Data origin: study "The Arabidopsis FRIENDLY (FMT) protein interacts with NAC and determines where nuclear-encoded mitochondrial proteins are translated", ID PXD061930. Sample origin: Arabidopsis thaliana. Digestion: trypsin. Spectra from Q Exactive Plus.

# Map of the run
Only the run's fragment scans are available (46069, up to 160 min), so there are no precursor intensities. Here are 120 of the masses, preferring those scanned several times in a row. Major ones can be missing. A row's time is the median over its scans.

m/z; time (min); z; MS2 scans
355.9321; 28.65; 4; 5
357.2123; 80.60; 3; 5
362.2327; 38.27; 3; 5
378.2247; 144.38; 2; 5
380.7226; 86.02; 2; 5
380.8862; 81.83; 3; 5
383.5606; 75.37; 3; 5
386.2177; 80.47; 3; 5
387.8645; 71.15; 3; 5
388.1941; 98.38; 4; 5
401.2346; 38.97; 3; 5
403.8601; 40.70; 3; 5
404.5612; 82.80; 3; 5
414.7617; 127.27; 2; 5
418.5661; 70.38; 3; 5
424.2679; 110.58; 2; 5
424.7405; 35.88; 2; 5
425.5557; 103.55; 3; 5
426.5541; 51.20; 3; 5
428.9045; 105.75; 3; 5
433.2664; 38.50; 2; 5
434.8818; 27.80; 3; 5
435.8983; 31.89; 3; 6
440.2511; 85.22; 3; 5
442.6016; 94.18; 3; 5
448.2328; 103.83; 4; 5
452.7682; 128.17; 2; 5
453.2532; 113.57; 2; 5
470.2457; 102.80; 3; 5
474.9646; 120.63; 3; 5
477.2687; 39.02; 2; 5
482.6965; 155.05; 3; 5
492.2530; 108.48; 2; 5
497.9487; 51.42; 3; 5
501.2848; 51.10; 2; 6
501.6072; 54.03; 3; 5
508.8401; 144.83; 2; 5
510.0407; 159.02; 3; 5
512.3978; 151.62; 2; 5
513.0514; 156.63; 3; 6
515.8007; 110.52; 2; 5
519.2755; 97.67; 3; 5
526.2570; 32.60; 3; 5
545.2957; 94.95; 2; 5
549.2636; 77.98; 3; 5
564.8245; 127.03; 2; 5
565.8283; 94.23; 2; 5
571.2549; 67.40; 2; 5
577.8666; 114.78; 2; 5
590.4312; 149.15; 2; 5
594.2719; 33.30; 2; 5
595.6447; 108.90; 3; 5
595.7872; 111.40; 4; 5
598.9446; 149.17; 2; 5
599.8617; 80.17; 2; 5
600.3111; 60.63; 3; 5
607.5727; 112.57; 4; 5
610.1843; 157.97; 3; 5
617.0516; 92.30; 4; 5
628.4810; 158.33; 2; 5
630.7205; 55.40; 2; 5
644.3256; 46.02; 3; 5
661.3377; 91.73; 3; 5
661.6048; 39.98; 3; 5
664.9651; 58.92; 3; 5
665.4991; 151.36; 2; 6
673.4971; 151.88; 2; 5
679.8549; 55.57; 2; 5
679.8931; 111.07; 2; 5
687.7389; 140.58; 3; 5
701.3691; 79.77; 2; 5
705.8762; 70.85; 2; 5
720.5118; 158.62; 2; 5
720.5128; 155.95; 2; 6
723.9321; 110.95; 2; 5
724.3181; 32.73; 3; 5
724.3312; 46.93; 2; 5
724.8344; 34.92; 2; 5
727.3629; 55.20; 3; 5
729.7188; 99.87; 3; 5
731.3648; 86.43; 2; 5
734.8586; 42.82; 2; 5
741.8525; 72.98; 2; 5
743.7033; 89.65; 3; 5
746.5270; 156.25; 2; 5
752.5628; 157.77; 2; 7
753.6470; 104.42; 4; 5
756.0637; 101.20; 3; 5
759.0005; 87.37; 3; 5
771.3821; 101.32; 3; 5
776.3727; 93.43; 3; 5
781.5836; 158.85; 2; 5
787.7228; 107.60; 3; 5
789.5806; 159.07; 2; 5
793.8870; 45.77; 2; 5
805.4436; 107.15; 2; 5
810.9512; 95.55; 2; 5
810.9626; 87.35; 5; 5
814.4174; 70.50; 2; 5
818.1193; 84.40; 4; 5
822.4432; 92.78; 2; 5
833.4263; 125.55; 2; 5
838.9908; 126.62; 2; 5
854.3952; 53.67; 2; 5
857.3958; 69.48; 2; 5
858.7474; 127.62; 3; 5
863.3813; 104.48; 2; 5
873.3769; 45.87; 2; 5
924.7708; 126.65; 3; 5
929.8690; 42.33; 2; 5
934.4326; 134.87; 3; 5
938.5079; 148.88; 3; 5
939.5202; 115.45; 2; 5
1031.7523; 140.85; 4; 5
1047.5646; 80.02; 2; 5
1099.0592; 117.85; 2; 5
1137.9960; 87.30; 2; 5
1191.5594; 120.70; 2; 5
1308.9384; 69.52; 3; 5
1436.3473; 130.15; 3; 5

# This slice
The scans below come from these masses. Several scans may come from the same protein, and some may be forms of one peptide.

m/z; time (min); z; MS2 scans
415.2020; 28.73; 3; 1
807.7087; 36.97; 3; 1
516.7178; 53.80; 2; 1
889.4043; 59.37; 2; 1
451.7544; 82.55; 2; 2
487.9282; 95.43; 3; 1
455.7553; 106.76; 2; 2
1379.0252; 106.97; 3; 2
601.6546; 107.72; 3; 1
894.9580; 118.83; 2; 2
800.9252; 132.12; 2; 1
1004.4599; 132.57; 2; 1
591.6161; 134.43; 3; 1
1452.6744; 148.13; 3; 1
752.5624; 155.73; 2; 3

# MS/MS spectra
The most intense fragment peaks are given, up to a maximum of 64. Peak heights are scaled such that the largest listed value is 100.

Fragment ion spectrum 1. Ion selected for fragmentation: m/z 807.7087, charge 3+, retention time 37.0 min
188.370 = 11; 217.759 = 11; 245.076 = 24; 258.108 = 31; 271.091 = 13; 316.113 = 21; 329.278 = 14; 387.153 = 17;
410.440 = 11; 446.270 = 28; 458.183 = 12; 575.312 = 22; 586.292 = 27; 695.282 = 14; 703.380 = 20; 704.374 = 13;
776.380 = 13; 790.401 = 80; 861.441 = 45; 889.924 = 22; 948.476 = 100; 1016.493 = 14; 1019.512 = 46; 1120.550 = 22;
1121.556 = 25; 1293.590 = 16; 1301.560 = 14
Fragment matches:
  948.476 y9+
  790.401 y7+
  1019.512 y10+
  861.441 y8+
  258.108 b3+
  446.270 y4+
  1121.556 y11+ iso1
  245.076 int(DE)
  889.924 y17++
  1120.550 y11+
  575.312 y5+
  316.113 int(ADE)
  703.380 y6+
  387.153 b4+
  1301.560 b13+
  458.183 b5+
Proposed peptides:
#1 AADEAGQKDKDGDTASASQETVAR	99%

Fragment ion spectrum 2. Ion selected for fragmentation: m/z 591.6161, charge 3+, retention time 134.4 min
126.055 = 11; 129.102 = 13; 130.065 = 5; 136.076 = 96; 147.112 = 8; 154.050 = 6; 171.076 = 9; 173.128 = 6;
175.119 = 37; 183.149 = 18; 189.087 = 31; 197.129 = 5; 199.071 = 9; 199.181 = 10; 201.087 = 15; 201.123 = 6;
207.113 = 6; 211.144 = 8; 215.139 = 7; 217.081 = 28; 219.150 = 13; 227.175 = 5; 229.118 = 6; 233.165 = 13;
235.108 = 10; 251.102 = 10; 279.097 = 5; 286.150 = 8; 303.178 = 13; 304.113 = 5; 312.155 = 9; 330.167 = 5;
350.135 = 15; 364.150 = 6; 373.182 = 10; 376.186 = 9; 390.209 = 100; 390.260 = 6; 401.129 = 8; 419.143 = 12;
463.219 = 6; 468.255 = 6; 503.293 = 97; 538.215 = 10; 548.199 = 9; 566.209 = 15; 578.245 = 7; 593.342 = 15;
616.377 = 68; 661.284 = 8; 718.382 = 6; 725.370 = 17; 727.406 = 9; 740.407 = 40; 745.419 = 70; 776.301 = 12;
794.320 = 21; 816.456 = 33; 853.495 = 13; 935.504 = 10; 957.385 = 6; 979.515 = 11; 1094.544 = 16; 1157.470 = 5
Fragment matches:
  390.209 y3+
  503.293 y4+
  136.076 immonium Y
  745.419 y6+
  616.377 y5+
  175.119 y1+
  816.456 y7+
  189.087 a2+
  217.081 b2+
  794.320 b7+
  1094.544 y9+
  566.209 b5+
  350.135 int(SDF)
  201.087 int(AE)
  303.178 y2+
  419.143 b4+
  776.301 b7-H2O+
  979.515 y8+
  199.181 int(LI-CO)
  373.182 y3-NH3+
  538.215 a5+
  251.102 int(DY-CO)
  235.108 int(YA)
  548.199 b5-H2O+
  199.071 b2-H2O+
  376.186 int(DFL)
  727.406 y6-H2O+
  661.284 b6-H2O+
  286.150 y2-NH3+
  401.129 b4-H2O+
  957.385 b8+
  463.219 int(SDFL)
  229.118 int(LD)
  201.123 int(IS)
  173.128 int(IS-CO)
  207.113 int(YA-CO)
  364.150 int(YAE)
  304.113 b3+
  227.175 int(LI)
  279.097 int(DY)
  1157.470 b10+
Proposed peptides:
#1 SESDFLDYAELISQR	99%

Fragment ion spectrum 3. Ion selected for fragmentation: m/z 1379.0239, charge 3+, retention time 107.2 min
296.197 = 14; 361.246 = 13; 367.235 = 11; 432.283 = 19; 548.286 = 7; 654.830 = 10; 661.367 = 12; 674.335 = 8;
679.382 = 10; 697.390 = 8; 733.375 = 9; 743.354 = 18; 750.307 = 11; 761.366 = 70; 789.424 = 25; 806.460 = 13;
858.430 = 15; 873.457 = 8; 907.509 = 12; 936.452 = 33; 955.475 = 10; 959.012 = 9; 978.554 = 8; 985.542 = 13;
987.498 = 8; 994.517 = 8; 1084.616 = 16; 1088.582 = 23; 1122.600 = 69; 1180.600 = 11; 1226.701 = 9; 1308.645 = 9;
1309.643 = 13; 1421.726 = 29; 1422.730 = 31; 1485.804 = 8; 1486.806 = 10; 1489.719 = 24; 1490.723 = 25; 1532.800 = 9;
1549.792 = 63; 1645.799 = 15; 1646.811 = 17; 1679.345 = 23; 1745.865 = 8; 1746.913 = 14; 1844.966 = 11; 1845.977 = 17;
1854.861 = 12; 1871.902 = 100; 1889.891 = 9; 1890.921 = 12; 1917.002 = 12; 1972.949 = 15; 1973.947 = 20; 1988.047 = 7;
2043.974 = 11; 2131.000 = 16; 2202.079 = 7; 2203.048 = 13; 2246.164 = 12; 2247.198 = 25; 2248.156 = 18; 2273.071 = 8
Fragment matches: none made
Proposed peptides: no confident match

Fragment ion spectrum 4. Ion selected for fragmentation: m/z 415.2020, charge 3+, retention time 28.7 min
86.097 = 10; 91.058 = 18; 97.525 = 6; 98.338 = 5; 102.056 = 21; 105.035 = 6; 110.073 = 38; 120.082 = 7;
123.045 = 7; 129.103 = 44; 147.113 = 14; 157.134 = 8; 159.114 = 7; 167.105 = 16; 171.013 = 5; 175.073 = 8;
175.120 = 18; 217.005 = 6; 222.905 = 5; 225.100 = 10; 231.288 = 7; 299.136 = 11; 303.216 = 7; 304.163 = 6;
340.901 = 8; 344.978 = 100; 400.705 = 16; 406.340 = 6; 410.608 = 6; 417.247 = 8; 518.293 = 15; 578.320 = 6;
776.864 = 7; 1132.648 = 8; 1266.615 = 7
Fragment matches:
  110.073 immonium H
  102.056 immonium E
  175.120 y1+
  518.293 y4+
  299.136 b5++
  86.097 immonium L/I
  225.100 b2+
  417.247 y3+
  304.163 y2+
Proposed peptides:
#1 HSEKDETLER	95%

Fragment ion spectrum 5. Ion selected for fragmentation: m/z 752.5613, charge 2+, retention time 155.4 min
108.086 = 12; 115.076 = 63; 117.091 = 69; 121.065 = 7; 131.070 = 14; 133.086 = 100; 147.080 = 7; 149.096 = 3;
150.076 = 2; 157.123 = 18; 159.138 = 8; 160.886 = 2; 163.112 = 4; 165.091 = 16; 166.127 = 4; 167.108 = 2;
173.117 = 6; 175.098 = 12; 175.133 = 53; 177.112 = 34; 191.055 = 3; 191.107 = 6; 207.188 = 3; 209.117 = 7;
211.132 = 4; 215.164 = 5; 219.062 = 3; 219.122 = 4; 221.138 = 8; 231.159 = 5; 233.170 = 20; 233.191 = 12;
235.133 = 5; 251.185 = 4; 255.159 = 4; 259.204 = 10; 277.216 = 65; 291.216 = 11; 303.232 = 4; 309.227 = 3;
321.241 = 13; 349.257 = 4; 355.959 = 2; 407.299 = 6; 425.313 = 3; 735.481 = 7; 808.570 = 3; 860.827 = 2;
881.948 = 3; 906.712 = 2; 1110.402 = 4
Fragment matches: none made
Proposed peptides: no reliable match

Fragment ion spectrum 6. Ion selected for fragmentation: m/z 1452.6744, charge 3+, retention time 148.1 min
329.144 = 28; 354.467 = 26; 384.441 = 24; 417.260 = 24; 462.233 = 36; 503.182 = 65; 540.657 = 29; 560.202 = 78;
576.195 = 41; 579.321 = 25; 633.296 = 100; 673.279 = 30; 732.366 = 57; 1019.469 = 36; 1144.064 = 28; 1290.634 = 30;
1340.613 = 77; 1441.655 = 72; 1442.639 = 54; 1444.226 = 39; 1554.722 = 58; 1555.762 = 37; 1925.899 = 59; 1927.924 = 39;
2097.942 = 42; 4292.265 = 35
Fragment matches: none made
Proposed peptides: unidentified

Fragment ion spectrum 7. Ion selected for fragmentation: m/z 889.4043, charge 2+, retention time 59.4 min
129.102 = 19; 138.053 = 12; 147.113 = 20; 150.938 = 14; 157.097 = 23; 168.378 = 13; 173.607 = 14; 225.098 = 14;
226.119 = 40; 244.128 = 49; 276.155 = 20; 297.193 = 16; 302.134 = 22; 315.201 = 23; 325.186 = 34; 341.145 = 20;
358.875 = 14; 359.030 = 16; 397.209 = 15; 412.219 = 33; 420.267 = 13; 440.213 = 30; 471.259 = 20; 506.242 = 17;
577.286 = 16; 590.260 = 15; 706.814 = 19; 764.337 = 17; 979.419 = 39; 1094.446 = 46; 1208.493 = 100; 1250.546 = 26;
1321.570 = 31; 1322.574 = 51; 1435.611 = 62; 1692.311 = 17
Fragment matches:
  1208.493 y10+
  1435.611 y12+
  244.128 b3+
  1094.446 y9+
  226.119 b3-H2O+
  979.419 y8+
  325.186 b4-H2O+
  1321.570 y11+
  440.213 b5-NH3+
  157.097 b2+
  276.155 y2+
  147.113 y1+
  129.102 a2+
  506.242 y4+
Proposed peptides:
#1 VGSVNLNDSQEETEEK	99%

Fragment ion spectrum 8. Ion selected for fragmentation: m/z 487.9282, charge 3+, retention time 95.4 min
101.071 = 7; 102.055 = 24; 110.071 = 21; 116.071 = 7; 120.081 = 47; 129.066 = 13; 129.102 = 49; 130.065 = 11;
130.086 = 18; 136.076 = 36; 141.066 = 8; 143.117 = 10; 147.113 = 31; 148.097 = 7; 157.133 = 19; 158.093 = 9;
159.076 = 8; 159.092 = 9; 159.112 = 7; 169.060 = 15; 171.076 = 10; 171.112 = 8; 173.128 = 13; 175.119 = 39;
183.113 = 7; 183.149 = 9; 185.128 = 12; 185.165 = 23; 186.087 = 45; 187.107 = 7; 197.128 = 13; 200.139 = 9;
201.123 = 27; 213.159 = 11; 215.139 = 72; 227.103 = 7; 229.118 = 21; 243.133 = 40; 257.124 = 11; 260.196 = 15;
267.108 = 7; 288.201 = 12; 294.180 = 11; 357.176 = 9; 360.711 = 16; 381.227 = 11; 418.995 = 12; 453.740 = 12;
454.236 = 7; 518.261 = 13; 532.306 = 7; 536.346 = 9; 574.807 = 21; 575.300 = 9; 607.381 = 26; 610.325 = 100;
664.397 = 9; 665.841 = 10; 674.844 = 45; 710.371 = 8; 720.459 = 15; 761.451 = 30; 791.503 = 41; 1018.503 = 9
Fragment matches:
  610.325 y10++
  215.139 a2+
  120.081 immonium F
  674.844 y11++
  243.133 b2+
  175.119 y1+
  102.055 immonium E
  574.807 y9++
  360.711 y5++
  518.261 y8++
  288.201 y2+
  453.740 y7++
  665.841 y11-H2O++
  1018.503 y8-NH3+
  158.093 y1-NH3+
Proposed peptides:
#1 LEALEADREFLR	99%

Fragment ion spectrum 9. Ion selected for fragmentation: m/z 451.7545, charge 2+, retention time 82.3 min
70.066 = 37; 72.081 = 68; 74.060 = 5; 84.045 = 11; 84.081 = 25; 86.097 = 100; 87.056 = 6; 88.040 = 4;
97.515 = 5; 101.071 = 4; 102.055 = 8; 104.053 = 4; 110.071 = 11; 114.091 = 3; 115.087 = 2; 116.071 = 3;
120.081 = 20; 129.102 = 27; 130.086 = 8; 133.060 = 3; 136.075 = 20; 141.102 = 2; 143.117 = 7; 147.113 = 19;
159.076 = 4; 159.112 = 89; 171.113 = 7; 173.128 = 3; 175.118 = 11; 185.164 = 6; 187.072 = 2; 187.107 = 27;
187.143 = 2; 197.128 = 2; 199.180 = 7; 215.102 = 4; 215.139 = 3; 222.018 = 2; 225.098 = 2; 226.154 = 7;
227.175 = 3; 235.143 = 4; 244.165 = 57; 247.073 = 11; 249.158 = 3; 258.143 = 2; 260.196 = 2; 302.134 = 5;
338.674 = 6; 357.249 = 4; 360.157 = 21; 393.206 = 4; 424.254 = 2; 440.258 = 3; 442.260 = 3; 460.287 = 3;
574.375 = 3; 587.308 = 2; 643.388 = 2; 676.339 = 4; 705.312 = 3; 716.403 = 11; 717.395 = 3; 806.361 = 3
Fragment matches:
  86.097 immonium L/I
  159.112 a2+
  72.081 immonium V
  244.165 y2+
  70.066 immonium P
  129.102 y1-H2O+
  187.107 b2+
  84.081 immonium K-NH3
  360.157 int(DML)
  147.113 y1+
  247.073 int(DM)
  716.403 y6+
  130.086 y1-NH3+
  199.180 int(LI-CO)
  226.154 y2-H2O+
  302.134 b3+
  357.249 y3+
  88.040 immonium D
  215.102 int(VD)
  104.053 immonium M
  227.175 int(LI)
Proposed peptides:
#1 SVDMLIPK	99%

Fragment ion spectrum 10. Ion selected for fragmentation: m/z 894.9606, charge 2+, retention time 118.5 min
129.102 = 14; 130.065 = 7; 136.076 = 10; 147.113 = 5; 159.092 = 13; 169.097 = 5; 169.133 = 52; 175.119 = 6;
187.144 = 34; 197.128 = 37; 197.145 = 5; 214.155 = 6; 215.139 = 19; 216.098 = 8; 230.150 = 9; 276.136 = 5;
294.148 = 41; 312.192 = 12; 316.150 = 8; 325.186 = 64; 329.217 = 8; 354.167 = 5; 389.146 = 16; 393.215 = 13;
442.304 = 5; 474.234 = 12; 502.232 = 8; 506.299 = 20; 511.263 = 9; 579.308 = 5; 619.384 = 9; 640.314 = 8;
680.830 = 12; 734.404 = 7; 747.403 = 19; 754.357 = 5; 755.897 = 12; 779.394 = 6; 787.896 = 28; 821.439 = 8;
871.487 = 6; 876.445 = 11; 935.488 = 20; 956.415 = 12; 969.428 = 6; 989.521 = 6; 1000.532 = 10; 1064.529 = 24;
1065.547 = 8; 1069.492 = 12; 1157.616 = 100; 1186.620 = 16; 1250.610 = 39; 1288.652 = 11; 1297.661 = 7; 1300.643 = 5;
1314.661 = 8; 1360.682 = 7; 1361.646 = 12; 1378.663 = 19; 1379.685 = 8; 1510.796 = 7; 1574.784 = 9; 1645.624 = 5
Fragment matches:
  325.186 int(PVQ)
  294.148 y2+
  1250.610 y10+
  197.128 b2-H2O+
  187.144 a2+
  787.896 y13++
  1064.529 y9+
  506.299 y4+
  935.488 y8+
  215.139 b2+
  1378.663 y11+
  129.102 y1-H2O+
  393.215 y3+
  159.092 immonium W
  755.897 y13-CH4SO++
  680.830 y11-H2O++
  312.192 b3+
  1361.646 y11-NH3+
  1000.532 y9-CH4SO+
  619.384 y5+
  1574.784 y13+
  511.263 int(PVQW)
  230.150 y2-CH4SO+
  1314.661 y11-CH4SO+
  821.439 y7+
  1379.685 b12-NH3+
  329.217 y3-CH4SO+
  316.150 int(SDI)
  734.404 y6+
  1510.796 y13-CH4SO+
  871.487 y8-CH4SO+
  779.394 y13-NH3++
  442.304 y4-CH4SO+
  147.113 y1+
  276.136 y2-H2O+
  754.357 int(PVQWEN)
Proposed peptides:
#1 TLPVQWENSDILVM[Oxidation]K	99%

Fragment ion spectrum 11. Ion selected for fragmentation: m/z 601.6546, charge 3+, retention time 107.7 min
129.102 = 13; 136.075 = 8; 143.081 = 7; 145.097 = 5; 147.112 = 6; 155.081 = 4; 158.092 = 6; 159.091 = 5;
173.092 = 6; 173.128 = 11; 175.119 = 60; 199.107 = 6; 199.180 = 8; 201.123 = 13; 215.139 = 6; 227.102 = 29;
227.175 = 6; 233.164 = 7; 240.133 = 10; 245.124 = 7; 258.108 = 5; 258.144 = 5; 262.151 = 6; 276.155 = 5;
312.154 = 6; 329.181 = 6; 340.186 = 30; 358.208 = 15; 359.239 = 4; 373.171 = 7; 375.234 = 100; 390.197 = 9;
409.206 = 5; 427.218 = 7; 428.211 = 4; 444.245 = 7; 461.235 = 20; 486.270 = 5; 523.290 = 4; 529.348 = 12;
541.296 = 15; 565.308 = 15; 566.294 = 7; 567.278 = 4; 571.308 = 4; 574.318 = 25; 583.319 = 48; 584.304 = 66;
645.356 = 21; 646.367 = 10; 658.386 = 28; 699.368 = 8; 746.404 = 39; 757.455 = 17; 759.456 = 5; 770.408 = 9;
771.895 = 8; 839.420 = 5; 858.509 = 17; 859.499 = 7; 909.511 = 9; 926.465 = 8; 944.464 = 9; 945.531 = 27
Fragment matches:
  746.404 y7+
  574.318 y5+
  645.356 y6+
  461.235 y4+
  129.102 y1-H2O+
  944.464 b10+
  770.408 b8+
  390.197 y3+
  699.368 b7+
  926.465 b10-H2O+
  373.171 y3-NH3+
  143.081 b2+
  147.112 y1+
  258.108 b3+
  258.144 y2-H2O+
  839.420 b9-H2O+
  276.155 y2+
  428.211 int(IANE)
Proposed peptides:
#1 AADVKDVASSITAIANEK	99%

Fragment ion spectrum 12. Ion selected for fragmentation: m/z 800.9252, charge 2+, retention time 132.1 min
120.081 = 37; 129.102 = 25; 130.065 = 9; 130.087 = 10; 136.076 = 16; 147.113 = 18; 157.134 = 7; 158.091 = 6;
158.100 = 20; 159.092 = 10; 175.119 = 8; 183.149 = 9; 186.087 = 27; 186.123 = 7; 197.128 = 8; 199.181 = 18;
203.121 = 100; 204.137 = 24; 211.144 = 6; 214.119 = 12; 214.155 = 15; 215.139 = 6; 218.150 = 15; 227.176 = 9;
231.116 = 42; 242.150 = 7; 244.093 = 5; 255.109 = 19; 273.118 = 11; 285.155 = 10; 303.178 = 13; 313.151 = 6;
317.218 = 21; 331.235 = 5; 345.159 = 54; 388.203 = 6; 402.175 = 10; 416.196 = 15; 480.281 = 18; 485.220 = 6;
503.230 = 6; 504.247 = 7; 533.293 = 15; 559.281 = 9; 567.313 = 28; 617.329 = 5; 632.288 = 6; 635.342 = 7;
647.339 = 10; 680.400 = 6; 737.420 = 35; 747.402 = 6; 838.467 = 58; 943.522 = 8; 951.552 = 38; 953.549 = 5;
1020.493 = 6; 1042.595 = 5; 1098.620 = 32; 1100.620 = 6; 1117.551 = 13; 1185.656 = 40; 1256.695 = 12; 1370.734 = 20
Fragment matches:
  203.121 a2+
  838.467 y8+
  345.159 b3+
  231.116 b2+
  1185.656 y11+
  951.552 y9+
  120.081 immonium F
  737.420 y7+
  1098.620 y10+
  567.313 y5+
  186.087 int(NA)
  129.102 y1-H2O+
  204.137 y2+
  317.218 y3+
  1370.734 y13+
  255.109 int(NAS-H2O)
  480.281 y4+
  147.113 y1+
  136.076 immonium Y
  416.196 b4+
  214.119 int(VN)
  1256.695 y12+
  273.118 int(NAS)
  285.155 int(VNA)
  130.087 y1-NH3+
  197.128 int(IT-H2O)
  186.123 y2-H2O+
  503.230 b5+
  680.400 y6+
  388.203 a4+
  632.288 b6-H2O+
  158.091 int(NA-CO)
  485.220 b5-H2O+
  215.139 int(IT)
Proposed peptides:
#1 MVNASFITGLSYLGK	99%

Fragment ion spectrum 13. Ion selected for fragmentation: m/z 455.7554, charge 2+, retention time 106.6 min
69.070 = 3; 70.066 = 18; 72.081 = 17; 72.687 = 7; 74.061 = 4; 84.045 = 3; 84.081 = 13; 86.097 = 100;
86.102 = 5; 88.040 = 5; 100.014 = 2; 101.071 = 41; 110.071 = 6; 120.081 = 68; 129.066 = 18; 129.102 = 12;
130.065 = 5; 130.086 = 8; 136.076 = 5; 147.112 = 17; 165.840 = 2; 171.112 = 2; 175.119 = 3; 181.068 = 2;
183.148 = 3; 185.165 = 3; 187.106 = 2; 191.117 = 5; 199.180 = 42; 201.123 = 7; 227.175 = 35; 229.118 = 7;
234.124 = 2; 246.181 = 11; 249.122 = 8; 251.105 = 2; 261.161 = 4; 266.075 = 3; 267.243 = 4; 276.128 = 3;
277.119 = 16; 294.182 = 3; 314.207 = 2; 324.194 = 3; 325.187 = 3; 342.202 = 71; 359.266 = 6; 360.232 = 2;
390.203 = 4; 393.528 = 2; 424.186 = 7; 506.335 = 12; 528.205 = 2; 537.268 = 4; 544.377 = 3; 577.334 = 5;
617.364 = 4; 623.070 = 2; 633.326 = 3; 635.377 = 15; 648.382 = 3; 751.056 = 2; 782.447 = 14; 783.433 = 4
Fragment matches:
  86.097 immonium L/I
  120.081 immonium F
  101.071 a2+
  129.066 b2+
  147.112 y1+
  72.081 immonium V
  277.119 int(FE)
  635.377 y5+
  782.447 y6+
  84.081 immonium K-NH3
  506.335 y4+
  129.102 y1-H2O+
  246.181 y2+
  130.086 y1-NH3+
  249.122 int(FE-CO)
  424.186 int(FEF)
  359.266 y3+
  390.203 int(EFL)
  261.161 int(FL)
  537.268 int(FEFL)
  617.364 y5-H2O+
  84.045 immonium E-H2O
Proposed peptides:
#1 GAFEFLVK	99%

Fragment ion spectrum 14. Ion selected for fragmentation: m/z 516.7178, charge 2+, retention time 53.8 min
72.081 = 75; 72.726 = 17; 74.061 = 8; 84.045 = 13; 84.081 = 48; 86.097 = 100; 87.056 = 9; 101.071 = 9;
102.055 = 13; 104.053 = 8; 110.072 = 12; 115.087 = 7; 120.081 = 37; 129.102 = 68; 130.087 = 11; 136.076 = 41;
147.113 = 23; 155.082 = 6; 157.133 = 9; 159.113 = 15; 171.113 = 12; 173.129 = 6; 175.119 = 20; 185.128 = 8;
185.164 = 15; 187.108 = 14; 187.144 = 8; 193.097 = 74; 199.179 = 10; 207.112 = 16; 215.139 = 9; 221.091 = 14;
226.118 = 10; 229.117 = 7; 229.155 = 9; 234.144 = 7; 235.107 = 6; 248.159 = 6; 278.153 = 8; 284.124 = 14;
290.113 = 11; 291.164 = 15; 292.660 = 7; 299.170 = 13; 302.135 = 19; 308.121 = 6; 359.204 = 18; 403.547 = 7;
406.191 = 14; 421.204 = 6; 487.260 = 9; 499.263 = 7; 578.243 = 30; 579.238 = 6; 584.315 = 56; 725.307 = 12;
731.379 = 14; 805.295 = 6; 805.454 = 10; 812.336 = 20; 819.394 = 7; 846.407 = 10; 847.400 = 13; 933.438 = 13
Fragment matches: none made
Proposed peptides: no confident match
Several fragments fit a peptide of similar m/z: VSDFPQPSR (2+), giving y1+ 175.119, b2+ 187.108, b3+ 302.135, y3+ 359.204, y4+ 487.260, y5+ 584.315, y6+ 731.379, y7+ 846.407, y8+ 933.438

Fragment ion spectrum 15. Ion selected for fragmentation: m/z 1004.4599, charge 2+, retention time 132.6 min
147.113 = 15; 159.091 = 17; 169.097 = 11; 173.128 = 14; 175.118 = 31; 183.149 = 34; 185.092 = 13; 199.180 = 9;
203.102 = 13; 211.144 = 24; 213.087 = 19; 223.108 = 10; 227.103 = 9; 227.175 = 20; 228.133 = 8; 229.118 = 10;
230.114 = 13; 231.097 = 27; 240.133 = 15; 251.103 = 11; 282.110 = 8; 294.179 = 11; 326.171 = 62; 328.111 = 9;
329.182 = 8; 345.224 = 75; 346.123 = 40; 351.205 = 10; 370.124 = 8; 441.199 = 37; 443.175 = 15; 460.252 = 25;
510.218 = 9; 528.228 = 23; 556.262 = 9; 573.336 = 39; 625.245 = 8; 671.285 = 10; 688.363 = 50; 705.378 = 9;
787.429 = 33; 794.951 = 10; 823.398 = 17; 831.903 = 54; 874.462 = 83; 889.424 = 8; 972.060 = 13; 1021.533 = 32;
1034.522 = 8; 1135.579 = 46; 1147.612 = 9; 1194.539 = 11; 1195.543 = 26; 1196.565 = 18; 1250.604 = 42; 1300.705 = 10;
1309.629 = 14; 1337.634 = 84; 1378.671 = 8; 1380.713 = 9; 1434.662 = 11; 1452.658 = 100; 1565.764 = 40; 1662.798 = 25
Fragment matches:
  1452.658 y13+
  1337.634 y12+
  874.462 y8+
  345.224 y3+
  326.171 int(DPL)
  831.903 y15++
  688.363 y6+
  1135.579 y10+
  1250.604 y11+
  346.123 b3+
  1565.764 y14+
  573.336 y5+
  441.199 int(DPLD)
  183.149 int(PL-CO)
  787.429 y7+
  1021.533 y9+
  175.118 y1+
  231.097 b2+
  460.252 y4+
  1662.798 y15+
  211.144 int(PL)
  528.228 int(PLDSD)
  213.087 b2-H2O+
  823.398 y15-NH3++
  443.175 b4+
  203.102 a2+
  1434.662 y13-H2O+
  671.285 b6+
  229.118 int(LD)
  328.111 b3-H2O+
  556.262 b5+
  889.424 y16++
Proposed peptides:
#1 TEDPLDSDNFSVDLN[Deamidated]GLR	99%

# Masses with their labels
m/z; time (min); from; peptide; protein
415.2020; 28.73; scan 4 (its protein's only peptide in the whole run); HSEKDETLER; SED1 (rests on one peptide)
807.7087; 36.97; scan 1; AADEAGQKDKDGDTASASQETVAR; RPN10
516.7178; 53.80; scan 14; unknown; -
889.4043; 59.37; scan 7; VGSVNLNDSQEETEEK; MYOB2
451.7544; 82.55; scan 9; SVDMLIPK; Eukaryotic translation initiation factor 3 subunit J (Q8GRX2)
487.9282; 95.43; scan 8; LEALEADREFLR; MYOB2
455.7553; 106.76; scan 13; GAFEFLVK; FNRL
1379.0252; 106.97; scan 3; unknown; -
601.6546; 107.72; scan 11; AADVKDVASSITAIANEK; Eukaryotic translation initiation factor 3 subunit J (Q8GRX2)
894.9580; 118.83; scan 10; TLPVQWENSDILVM[Oxidation]K; AD domain-containing protein (A0A178WHV7)
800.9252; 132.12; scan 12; MVNASFITGLSYLGK; AD domain-containing protein (A0A178WHV7)
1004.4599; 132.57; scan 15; TEDPLDSDNFSVDLN[Deamidated]GLR; AD domain-containing protein (A0A178WHV7)
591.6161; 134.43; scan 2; SESDFLDYAELISQR; Eukaryotic translation initiation factor 3 subunit J (Q8GRX2)
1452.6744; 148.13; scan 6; unknown; -
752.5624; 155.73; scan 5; unknown; -

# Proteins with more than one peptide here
- Scans 2, 9 and 11: 3 peptides of Eukaryotic translation initiation factor 3 subunit J (At5g37475, Q8GRX2). These scans cover residues 116-138 and 165-182 of its 225 residues.
- Scans 7 and 8: 2 peptides of Myosin-binding protein 2 (MYOB2, Q9CAC4). These scans cover residues 160-175 and 696-707 of its 749 residues.
- Scans 10, 12 and 15: 3 peptides of AD domain-containing protein (At1g24050, A0A178WHV7). These scans cover residues 67-99 and 134-148 of its 188 residues.